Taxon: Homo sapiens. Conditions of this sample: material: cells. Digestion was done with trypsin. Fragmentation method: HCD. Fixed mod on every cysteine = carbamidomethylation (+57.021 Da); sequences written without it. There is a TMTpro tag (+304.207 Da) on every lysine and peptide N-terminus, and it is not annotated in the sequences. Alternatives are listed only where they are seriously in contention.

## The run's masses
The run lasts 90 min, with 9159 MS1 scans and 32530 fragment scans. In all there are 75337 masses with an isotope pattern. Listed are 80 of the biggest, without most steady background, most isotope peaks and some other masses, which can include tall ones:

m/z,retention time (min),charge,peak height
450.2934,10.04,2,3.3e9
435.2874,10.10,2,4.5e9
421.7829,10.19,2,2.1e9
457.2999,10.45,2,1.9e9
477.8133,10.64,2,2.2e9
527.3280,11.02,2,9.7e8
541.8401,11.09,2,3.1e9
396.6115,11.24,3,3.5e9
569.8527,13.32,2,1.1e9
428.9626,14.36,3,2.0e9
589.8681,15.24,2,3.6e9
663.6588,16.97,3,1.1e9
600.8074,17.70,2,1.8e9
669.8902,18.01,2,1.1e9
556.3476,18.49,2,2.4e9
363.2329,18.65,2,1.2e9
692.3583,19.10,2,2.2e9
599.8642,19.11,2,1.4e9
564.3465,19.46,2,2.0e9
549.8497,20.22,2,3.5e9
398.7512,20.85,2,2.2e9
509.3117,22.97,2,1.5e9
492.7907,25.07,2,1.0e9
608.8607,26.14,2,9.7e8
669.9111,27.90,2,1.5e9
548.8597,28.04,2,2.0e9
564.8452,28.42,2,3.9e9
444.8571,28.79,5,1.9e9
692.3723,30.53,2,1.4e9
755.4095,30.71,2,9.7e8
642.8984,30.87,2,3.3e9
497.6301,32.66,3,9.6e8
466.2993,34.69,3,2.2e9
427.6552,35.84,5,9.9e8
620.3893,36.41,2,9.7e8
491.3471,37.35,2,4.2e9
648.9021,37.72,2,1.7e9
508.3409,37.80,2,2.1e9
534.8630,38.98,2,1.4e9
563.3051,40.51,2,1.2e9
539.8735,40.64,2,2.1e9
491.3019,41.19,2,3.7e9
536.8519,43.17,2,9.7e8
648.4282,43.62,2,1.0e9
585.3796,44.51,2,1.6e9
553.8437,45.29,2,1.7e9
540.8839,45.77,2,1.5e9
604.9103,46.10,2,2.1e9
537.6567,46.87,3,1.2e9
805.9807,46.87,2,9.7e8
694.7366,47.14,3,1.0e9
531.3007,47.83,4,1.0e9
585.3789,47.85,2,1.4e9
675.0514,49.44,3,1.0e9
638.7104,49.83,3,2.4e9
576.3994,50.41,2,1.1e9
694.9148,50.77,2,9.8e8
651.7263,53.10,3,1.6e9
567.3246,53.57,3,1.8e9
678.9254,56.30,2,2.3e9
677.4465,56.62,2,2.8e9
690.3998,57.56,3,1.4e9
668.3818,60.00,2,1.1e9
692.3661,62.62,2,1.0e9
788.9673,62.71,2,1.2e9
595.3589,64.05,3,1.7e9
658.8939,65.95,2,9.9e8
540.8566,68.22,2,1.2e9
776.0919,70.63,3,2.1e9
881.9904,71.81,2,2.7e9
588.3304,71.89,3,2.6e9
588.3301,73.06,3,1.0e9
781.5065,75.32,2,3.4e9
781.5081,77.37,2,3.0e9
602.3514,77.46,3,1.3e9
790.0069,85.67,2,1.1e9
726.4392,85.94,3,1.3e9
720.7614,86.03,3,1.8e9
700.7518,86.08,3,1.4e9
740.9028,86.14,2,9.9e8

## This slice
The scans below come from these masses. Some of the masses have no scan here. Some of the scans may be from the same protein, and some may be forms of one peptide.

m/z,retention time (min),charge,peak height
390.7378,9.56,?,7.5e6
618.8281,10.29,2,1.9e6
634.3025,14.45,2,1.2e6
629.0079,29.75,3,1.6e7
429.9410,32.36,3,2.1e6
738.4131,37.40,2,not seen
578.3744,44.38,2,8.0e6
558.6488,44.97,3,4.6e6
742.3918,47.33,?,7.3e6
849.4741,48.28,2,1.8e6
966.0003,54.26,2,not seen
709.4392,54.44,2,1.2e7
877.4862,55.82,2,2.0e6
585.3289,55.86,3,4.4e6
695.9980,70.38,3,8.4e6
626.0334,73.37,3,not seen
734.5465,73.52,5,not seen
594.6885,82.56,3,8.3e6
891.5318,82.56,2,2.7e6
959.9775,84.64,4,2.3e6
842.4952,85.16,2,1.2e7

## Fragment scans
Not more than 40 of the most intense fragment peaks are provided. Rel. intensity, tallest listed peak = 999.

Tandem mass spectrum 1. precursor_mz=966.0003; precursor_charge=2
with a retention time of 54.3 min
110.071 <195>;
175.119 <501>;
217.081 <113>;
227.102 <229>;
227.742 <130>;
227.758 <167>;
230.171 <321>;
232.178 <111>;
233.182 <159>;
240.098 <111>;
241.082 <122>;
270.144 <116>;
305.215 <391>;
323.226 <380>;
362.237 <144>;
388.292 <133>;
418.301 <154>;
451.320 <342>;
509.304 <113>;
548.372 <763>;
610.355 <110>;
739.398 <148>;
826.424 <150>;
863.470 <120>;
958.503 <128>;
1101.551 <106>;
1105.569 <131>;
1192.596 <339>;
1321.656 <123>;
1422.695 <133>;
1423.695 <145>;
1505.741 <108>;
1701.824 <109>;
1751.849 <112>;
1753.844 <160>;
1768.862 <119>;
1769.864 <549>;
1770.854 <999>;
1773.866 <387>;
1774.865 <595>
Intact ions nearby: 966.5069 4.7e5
Likeliest peptide: GFTESFGAANISQAAR
Assignment confidence: 99%
Alternatives: -
From: General transcription factor 3C polypeptide 1 (GTF3C1, Q12789)
Peak assignments: 175.12 [y1], 305.22 [tag ion], 362.24 [b1], 509.30 [b2], 610.36 [b3], 739.40 [b4], 826.42 [b5], 958.50 [y10], 1101.55 [b8], 1105.57 [y11], 1192.60 [y12], 1321.66 [y13], 1422.70 [y14], 1423.70 [y14+i]

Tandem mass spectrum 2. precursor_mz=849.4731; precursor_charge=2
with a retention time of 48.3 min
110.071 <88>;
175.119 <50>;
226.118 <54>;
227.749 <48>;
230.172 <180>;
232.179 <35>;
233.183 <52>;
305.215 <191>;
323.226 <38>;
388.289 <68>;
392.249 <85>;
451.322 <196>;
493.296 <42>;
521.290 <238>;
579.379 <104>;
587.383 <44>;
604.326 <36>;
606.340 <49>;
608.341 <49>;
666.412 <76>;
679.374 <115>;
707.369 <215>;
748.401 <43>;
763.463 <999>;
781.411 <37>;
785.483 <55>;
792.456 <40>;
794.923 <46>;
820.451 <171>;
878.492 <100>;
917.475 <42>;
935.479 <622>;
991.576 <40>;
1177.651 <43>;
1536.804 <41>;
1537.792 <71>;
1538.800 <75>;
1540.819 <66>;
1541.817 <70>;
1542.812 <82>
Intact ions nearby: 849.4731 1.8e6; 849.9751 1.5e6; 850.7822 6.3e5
Likeliest peptide: SEWLDPSQK
Assignment confidence: 99%
Alternatives: -
From: Transcription intermediary factor 1-alpha (TRIM24, O15164)
Peak assignments: 305.22 [tag ion], 392.25 [b1], 451.32 [y1], 493.30 [a2], 521.29 [b2], 579.38 [y2], 666.41 [y3], 679.37 [a3], 707.37 [b3], 763.46 [y4], 792.46 [a4], 820.45 [b4], 878.49 [y5], 917.48 [b5-H2O], 935.48 [b5], 991.58 [y6], 1177.65 [y7]

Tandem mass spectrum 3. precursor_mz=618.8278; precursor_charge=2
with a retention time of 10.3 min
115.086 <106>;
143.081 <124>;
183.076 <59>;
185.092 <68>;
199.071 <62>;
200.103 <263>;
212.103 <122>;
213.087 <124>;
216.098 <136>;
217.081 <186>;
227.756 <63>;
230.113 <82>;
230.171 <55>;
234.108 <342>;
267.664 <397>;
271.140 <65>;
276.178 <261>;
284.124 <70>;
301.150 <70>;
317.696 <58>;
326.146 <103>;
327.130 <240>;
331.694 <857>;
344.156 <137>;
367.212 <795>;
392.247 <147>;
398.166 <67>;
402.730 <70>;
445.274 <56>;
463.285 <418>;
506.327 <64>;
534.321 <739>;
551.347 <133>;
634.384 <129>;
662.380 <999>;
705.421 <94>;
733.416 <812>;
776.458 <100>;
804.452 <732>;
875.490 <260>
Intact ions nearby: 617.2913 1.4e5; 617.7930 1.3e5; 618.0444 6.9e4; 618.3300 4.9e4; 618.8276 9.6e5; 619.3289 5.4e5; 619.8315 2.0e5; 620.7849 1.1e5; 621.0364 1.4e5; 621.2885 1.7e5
Likeliest peptide: SAAQAAAQTN
Assignment confidence: 99%
Alternatives: -
From: SERPINE1 mRNA-binding protein 1 (SERBP1, Q8NC51)
Peak assignments: 115.09 [int. AA-CO], 143.08 [int. AA], 200.10 [int. AQ], 212.10 [int. QT-H2O], 216.10 [y2-H2O], 217.08 [y2-NH3], 230.11 [int. QT], 234.11 [y2], 271.14 [int. AAQ], 301.15 [int. AQT], 344.16 [y3-H2O], 392.25 [b1], 445.27 [b2-H2O], 463.29 [b2], 506.33 [a3], 534.32 [b3], 634.38 [a4], 662.38 [b4], 705.42 [a5], 733.42 [b5], 776.46 [a6], 804.45 [b6], 875.49 [b7]

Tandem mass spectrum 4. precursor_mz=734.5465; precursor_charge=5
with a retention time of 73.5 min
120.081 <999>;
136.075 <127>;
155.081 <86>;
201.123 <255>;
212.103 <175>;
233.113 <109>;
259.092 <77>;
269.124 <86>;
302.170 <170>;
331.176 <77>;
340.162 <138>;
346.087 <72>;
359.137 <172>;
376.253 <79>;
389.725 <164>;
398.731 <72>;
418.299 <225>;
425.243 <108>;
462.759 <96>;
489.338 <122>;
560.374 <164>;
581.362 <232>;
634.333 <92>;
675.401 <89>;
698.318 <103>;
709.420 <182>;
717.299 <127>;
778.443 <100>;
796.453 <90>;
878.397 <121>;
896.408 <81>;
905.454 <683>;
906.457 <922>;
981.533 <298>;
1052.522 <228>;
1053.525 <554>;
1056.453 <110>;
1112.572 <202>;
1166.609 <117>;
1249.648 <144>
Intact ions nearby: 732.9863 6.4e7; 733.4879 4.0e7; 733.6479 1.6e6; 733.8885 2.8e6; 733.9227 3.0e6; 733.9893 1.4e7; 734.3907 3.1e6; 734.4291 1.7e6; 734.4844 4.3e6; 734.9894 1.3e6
Likeliest peptide: LYQSAGGMPGGM[Oxidation]PGGFPGGGAPPSGGASSGPTIEEVD as its M+2 isotope
Assignment confidence: 45%
Alternatives: something unlisted (55%)
From: Heat shock cognate 71 kDa protein (HSPA8, P11142), if the peptide is right
Peak assignments: 120.08 [imm F], 136.08 [imm Y], 212.10 [int. PGG], 233.11 [y2], 269.12 [int. PGGG], 340.16 [int. PGGGA], 359.14 [int. PGGM[Oxidation]], 418.30 [b1], 581.36 [b2], 709.42 [b3], 778.44 [b4-H2O], 796.45 [b4], 981.53 [b7], 1112.57 [b8]

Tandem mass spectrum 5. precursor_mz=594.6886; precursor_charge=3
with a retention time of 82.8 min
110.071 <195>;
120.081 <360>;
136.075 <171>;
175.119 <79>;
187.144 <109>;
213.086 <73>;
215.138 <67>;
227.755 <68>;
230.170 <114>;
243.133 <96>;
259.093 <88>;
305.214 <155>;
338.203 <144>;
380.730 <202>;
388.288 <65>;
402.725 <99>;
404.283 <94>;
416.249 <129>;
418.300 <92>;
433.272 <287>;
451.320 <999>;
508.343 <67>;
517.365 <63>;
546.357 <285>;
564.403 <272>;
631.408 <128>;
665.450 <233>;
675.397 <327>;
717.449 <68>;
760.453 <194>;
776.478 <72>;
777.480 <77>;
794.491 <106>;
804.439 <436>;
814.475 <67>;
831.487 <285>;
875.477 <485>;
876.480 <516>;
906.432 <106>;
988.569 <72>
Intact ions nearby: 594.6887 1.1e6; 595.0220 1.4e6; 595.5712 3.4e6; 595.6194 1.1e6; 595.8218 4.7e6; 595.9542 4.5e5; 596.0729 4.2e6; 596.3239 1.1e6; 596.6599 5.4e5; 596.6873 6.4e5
Likeliest peptide: QLEEALETLK
Assignment confidence: 99%
Alternatives: -
From: Protein bicaudal D homolog 2 (BICD2, Q8TD16) (or a close relative)
Peak assignments: 187.14 [int. TL-CO], 215.14 [int. TL], 243.13 [int. LE], 259.09 [int. EE], 305.21 [tag ion], 433.27 [b1], 451.32 [y1], 546.36 [b2], 564.40 [y2], 665.45 [y3], 675.40 [b3], 776.48 [y4-H2O], 794.49 [y4], 804.44 [b4], 875.48 [b5], 876.48 [b5+i], 988.57 [b6]

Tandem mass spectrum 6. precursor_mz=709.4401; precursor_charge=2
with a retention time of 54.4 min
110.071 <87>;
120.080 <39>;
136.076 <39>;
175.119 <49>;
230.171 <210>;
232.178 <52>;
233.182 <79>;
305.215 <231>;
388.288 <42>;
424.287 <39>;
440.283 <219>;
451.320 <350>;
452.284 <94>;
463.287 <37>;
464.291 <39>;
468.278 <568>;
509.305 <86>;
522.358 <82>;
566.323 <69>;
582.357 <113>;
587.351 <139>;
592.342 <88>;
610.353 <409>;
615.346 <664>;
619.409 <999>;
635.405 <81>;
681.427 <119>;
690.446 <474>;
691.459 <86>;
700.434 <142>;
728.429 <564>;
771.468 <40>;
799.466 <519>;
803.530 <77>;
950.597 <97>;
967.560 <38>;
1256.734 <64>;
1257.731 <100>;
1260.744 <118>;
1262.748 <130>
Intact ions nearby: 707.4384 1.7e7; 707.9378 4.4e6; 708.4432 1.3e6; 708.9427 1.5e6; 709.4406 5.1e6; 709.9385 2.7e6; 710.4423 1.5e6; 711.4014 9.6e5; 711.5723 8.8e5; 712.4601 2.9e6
Likeliest peptide: YFIAPAK
Assignment confidence: 99%
Alternatives: -
From: Laminin subunit gamma-1 (LAMC1, P11047)
Peak assignments: 120.08 [imm F], 136.08 [imm Y], 305.22 [tag ion], 440.28 [a1], 451.32 [y1], 468.28 [b1], 522.36 [y2], 587.35 [a2], 615.35 [b2], 619.41 [y3], 690.45 [y4], 700.43 [parent-H2O^2], 728.43 [b3], 771.47 [a4], 799.47 [b4], 803.53 [y5], 950.60 [y6], 967.56 [b6]

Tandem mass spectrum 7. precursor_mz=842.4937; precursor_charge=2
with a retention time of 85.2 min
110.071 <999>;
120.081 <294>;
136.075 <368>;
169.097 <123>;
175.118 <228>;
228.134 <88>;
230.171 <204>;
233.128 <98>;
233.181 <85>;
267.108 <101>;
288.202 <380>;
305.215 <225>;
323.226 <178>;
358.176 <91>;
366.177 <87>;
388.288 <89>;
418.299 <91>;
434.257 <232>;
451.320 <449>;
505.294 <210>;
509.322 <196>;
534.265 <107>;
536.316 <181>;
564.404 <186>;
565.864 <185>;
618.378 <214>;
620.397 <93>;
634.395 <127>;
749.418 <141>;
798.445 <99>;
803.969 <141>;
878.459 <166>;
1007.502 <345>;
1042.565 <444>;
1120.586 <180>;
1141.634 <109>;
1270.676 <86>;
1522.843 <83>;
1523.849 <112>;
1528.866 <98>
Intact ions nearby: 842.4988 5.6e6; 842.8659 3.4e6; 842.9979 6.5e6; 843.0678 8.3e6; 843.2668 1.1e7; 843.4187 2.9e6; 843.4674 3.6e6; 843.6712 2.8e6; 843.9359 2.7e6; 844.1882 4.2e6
Likeliest peptide: EALMEEILK
Assignment confidence: 99%
Alternatives: -
From: Protein bicaudal D homolog 2 (BICD2, Q8TD16) (or a close relative)
Peak assignments: 305.22 [tag ion], 434.26 [b1], 451.32 [y1], 505.29 [b2], 564.40 [y2], 618.38 [b3], 749.42 [b4], 878.46 [b5], 1007.50 [b6], 1120.59 [b7]

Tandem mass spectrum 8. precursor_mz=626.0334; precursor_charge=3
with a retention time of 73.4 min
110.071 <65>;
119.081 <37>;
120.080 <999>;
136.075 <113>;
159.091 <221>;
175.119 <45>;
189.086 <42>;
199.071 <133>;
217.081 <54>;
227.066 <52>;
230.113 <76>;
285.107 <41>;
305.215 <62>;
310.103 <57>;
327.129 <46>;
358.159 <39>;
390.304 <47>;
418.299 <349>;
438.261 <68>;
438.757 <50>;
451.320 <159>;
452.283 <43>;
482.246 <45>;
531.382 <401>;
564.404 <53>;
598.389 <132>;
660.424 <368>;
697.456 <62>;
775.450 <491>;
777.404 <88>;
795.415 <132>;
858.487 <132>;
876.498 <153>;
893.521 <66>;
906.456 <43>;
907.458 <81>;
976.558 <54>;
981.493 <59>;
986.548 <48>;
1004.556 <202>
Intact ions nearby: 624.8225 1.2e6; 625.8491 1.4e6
Likeliest peptide: TTNSSWVVVFK
Assignment confidence: 80%
Alternatives: something unlisted (20%)
From: Phosphatidylinositol-binding clathrin assembly protein (PICALM, Q13492), if the peptide is right
Peak assignments: 120.08 [imm F], 159.09 [imm W], 305.22 [tag ion], 451.32 [y1], 598.39 [y2], 697.46 [y3], 777.40 [b5-H2O], 795.42 [b5], 981.49 [b6]

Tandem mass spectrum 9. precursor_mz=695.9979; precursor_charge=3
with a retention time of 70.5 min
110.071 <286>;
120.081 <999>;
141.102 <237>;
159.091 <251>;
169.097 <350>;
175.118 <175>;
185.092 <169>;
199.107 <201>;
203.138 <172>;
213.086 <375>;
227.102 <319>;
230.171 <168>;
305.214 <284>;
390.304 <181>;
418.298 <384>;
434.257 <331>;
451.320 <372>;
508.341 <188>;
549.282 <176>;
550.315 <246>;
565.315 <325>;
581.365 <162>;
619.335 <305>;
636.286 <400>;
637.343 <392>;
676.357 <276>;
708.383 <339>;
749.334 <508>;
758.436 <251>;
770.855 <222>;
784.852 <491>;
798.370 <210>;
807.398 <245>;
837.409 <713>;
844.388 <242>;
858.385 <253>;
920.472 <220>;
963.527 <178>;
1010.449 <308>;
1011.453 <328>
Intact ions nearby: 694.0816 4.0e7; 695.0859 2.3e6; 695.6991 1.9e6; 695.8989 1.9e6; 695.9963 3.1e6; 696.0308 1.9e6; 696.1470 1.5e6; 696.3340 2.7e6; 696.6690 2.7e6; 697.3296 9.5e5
Likeliest peptide: SSASAPDVDDPEAFPALA plus a sodium ion in place of a proton (+21.982 Da), site not determined
Assignment confidence: 40%
Alternatives: something unlisted (60%)
From: SERPINE1 mRNA-binding protein 1 (SERBP1, Q8NC51), if the peptide is right
Peak assignments: 120.08 [imm F], 203.14 [y2], 305.21 [tag ion], 550.32 [b3], 619.34 [b4-H2O], 637.34 [b4], 708.38 [b5]

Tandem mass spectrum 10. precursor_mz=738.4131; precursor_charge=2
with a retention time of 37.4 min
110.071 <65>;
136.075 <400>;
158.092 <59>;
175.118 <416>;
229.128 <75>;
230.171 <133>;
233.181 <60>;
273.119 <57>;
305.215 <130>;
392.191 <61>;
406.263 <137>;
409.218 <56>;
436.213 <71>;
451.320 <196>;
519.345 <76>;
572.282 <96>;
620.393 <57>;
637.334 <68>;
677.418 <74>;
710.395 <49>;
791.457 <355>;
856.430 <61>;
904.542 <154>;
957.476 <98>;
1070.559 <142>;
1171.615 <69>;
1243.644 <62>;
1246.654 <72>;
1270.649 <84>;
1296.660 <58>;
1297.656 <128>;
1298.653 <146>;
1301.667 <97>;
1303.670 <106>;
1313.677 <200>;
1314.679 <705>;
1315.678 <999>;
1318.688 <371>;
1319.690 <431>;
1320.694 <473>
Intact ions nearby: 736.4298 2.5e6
Likeliest peptide: TITGNIYYAR
Assignment confidence: 99%
Alternatives: -
From: Protein FAM83D (FAM83D, Q9H4H8)
Peak assignments: 136.08 [imm Y], 158.09 [y1-NH3], 175.12 [y1], 229.13 [y2-NH3], 273.12 [int. TGN], 305.22 [tag ion], 392.19 [y3-NH3], 406.26 [b1], 409.22 [y3], 519.35 [b2], 572.28 [y4], 620.39 [b3], 677.42 [b4], 791.46 [b5], 856.43 [y7], 904.54 [b6], 957.48 [y8], 1070.56 [y9]

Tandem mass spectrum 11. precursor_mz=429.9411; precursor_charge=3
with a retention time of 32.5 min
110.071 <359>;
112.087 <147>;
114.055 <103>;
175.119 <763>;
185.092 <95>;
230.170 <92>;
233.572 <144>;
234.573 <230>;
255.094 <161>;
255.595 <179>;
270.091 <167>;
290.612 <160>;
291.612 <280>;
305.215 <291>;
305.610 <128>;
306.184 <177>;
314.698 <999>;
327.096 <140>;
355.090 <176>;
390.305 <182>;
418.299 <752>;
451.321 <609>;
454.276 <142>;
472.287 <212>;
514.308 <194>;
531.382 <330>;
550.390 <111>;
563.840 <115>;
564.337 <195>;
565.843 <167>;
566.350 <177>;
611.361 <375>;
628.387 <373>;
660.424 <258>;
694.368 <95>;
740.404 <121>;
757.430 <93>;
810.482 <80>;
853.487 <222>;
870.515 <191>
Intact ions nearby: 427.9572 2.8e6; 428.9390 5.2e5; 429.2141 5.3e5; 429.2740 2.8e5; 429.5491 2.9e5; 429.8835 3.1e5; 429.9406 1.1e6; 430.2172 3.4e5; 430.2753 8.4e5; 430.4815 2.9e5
Likeliest peptide: LLEPLSRR
Assignment confidence: 30%
Alternatives: something unlisted (70%)
Peak assignments: 112.09 [imm R-NH3], 175.12 [y1], 305.22 [tag ion], 306.18 [y5-NH3^2], 314.70 [y5^2], 390.31 [a1], 418.30 [b1], 454.28 [int. PLSR], 514.31 [y4-NH3], 531.38 [b2], 611.36 [y5-NH3], 628.39 [y5], 660.42 [b3], 740.40 [y6-NH3], 757.43 [y6], 853.49 [y7-NH3], 870.52 [y7]

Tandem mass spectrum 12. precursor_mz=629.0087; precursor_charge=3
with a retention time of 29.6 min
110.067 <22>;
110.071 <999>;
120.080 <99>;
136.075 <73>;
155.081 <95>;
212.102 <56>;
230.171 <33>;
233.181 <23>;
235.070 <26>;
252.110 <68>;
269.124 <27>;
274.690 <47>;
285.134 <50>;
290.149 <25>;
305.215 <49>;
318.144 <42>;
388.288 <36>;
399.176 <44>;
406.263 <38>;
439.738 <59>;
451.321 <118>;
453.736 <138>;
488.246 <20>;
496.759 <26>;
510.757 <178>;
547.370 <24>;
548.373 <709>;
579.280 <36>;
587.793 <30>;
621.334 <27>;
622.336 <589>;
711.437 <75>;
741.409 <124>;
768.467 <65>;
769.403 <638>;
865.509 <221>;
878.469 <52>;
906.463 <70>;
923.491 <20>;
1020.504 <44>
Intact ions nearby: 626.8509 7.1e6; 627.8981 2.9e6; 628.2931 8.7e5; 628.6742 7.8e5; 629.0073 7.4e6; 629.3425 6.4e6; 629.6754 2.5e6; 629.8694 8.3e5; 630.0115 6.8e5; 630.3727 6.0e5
Likeliest peptide: TTDFHNPGYPK
Assignment confidence: 99%
Alternatives: -
From: Protein FAM83D (FAM83D, Q9H4H8)
Peak assignments: 110.07 [imm H], 120.08 [imm F], 136.08 [imm Y], 155.08 [int. PG], 212.10 [int. NP], 252.11 [int. HN], 269.12 [int. NPG], 274.69 [y2^2], 285.13 [int. FH], 305.22 [tag ion], 318.14 [int. PGY], 399.18 [int. FHN], 406.26 [b1], 451.32 [y1], 453.74 [b5^2], 510.76 [b6^2], 548.37 [y2], 579.28 [b8-NH3^2], 587.79 [b8^2], 622.34 [b3], 711.44 [y3], 741.41 [a4], 769.40 [b4], 865.51 [y5], 878.47 [a5], 906.46 [b5], 1020.50 [b6]

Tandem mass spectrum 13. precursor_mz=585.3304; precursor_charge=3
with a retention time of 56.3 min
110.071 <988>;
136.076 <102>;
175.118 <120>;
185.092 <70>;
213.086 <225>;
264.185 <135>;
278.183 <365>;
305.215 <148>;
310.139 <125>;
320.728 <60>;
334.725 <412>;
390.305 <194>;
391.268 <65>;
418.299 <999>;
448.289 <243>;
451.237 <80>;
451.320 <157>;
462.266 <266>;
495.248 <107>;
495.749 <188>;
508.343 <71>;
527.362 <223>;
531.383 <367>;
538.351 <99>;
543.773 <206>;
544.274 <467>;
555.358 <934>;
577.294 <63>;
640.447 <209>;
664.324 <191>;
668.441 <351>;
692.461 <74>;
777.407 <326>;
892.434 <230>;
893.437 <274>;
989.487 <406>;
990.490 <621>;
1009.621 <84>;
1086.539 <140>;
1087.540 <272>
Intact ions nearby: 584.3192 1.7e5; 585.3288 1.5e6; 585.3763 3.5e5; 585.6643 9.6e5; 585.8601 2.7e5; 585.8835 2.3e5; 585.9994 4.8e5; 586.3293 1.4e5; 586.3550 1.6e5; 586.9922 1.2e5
Likeliest peptide: LHLPPDLSDTVSR
Assignment confidence: 99%
Alternatives: -
From: Elongator complex protein 4 (ELP4, Q96EB1)
Peak assignments: 110.07 [imm H], 175.12 [y1], 185.09 [int. PD-CO], 213.09 [int. PD], 278.18 [b2^2], 305.22 [tag ion], 310.14 [int. PPD], 334.73 [b3^2], 390.31 [a1], 418.30 [b1], 462.27 [y4], 495.25 [y9^2], 527.36 [a2], 543.77 [y10^2], 555.36 [b2], 577.29 [y5], 640.45 [a3], 664.32 [y6], 668.44 [b3], 777.41 [y7], 892.43 [y8], 989.49 [y9], 1086.54 [y10]

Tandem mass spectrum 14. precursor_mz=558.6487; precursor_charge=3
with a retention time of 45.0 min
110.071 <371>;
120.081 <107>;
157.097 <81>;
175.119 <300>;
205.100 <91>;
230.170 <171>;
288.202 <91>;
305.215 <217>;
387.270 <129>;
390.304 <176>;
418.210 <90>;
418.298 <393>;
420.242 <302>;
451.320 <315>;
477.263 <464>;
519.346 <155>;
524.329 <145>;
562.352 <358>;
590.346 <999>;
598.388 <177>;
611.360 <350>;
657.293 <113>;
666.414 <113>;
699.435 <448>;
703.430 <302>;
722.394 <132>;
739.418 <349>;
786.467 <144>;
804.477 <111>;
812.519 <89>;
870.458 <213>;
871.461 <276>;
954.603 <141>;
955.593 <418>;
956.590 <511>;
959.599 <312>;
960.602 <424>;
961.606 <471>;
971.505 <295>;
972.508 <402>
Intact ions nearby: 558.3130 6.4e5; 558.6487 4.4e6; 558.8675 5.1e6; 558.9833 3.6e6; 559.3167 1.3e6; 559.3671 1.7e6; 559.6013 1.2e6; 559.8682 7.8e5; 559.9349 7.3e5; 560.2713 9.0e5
Likeliest peptide: N[Deamidated]GLITMQSHVIR
Assignment confidence: 99%
Alternatives: -
From: General transcription factor 3C polypeptide 1 (GTF3C1, Q12789)
Peak assignments: 110.07 [imm H], 175.12 [y1], 288.20 [y2], 305.22 [tag ion], 387.27 [y3], 420.24 [b1], 477.26 [b2], 524.33 [y4], 562.35 [a3], 590.35 [b3], 611.36 [y5], 703.43 [b4], 722.39 [y6-NH3], 739.42 [y6], 786.47 [b5-H2O], 804.48 [b5], 870.46 [y7], 971.51 [y8]

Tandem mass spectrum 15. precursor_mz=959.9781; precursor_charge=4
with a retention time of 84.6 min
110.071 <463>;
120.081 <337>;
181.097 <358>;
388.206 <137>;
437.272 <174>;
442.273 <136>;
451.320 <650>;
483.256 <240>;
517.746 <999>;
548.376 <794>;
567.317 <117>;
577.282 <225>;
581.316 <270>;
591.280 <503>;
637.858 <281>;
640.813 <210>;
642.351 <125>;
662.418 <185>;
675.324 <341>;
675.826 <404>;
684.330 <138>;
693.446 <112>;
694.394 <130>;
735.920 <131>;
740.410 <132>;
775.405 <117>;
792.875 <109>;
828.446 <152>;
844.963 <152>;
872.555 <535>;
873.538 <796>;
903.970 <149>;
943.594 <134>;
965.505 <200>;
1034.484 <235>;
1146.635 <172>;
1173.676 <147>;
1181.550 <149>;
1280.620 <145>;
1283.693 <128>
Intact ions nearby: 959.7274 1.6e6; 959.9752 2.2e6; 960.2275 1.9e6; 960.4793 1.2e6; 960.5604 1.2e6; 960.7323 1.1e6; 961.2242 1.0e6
Likeliest peptide: HGFESGDFVSFSEVQGMVELNGNQPM[Oxidation]EIK
Assignment confidence: 50%
Alternatives: HGFESGDFVSFSEVQGM[Oxidation]VELNGNQPMEIK (40%)
The doubt is over which residue is modified.
From: Ubiquitin-like modifier-activating enzyme 1 (UBA1, P22314)
Peak assignments for the first candidate: 110.07 [imm H], 120.08 [imm F], 388.21 [b4^2], 442.27 [b1], 451.32 [y1], 517.75 [b7^2], 581.32 [y7-H2O^2], 591.28 [b8^2], 640.81 [b9^2], 675.32 [b10-H2O^2], 675.83 [b10-H2O^2+i], 684.33 [b10^2], 693.45 [y3], 775.41 [b4], 873.54 [y5-CH4SO], 1034.48 [b7], 1181.55 [b8], 1280.62 [b9]

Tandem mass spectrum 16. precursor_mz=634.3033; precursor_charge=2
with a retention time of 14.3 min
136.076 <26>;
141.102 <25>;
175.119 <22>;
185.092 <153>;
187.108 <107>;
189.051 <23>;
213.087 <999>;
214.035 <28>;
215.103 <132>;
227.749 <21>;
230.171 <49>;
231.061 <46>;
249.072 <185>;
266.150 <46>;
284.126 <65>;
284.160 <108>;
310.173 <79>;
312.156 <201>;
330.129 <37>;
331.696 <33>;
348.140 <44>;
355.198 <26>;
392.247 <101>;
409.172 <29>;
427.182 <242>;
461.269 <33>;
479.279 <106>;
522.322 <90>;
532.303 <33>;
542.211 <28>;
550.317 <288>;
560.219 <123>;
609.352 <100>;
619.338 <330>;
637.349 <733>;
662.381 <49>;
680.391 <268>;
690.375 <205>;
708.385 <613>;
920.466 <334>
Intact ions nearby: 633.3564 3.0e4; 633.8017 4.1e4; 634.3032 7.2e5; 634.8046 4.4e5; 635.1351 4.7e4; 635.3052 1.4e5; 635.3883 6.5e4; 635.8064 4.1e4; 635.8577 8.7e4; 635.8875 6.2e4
Likeliest peptide: SSASAPDVDD
Assignment confidence: 99%
Alternatives: -
From: SERPINE1 mRNA-binding protein 1 (SERBP1, Q8NC51)
Peak assignments: 185.09 [int. PD-CO], 187.11 [int. DV-CO], 213.09 [int. PD], 215.10 [int. DV], 231.06 [y2-H2O], 249.07 [y2], 284.13 [int. APD], 312.16 [int. PDV], 330.13 [y3-H2O], 348.14 [y3], 392.25 [b1], 427.18 [int. PDVD], 461.27 [b2-H2O], 479.28 [b2], 522.32 [a3], 532.30 [b3-H2O], 542.21 [y5-H2O], 550.32 [b3], 560.22 [y5], 609.35 [a4], 619.34 [b4-H2O], 637.35 [b4], 680.39 [a5], 690.38 [b5-H2O], 708.39 [b5], 920.47 [b7]

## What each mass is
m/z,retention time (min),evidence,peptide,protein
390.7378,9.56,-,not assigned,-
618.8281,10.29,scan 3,SAAQAAAQTN,SERBP1
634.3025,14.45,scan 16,SSASAPDVDD,SERBP1
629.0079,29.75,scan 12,TTDFHNPGYPK,FAM83D
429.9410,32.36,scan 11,LLEPLSRR (only a guess),-
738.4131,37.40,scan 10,TITGNIYYAR,FAM83D
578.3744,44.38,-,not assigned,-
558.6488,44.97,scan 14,N[Deamidated]GLITMQSHVIR,GTF3C1
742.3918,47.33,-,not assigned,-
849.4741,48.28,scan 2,SEWLDPSQK,TRIM24
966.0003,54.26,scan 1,GFTESFGAANISQAAR,GTF3C1
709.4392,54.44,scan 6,YFIAPAK,LAMC1
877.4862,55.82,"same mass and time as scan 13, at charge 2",LHLPPDLSDTVSR,ELP4
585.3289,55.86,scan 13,LHLPPDLSDTVSR,ELP4
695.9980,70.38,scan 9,SSASAPDVDDPEAFPALA with a sodium ion in place of a proton (+21.982 Da) (unlocalised) (only a guess),"SERBP1, if the peptide is right"
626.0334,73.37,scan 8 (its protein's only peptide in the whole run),TTNSSWVVVFK (uncertain),"PICALM, if the peptide is right (rests on one peptide)"
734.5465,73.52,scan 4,LYQSAGGMPGGM[Oxidation]PGGFPGGGAPPSGGASSGPTIEEVD as its M+2 isotope (only a guess),"HSPA8, if the peptide is right"
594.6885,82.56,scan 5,QLEEALETLK,BICD2 (or a close relative)
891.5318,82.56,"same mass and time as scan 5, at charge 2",QLEEALETLK,BICD2 (or a close relative)
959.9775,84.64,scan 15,HGFESGDFVSFSEVQGMVELNGNQPM[Oxidation]EIK (site uncertain),UBA1
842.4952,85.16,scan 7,EALMEEILK,BICD2 (or a close relative)

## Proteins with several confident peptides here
- Scans 1 and 14: 2 peptides of General transcription factor 3C polypeptide 1 (GTF3C1, Q12789). These scans cover residues 219-230 and 1958-1973 of its 2109 residues.
- Scans 3 and 16: 2 peptides of SERPINE1 mRNA-binding protein 1 (SERBP1, Q8NC51). These scans cover residues 53-62 and 391-400 of its 408 residues. Scan 9 may belong here too.
- Scans 5 and 7: 2 peptides of Protein bicaudal D homolog 2 (BICD2, Q8TD16). These scans cover residues 239-248 and 670-678 of its 824 residues. Each could also come from a close relative.
- Scans 10 and 12: 2 peptides of Protein FAM83D (FAM83D, Q9H4H8). These scans cover residues 223-232 and 499-509 of its 585 residues.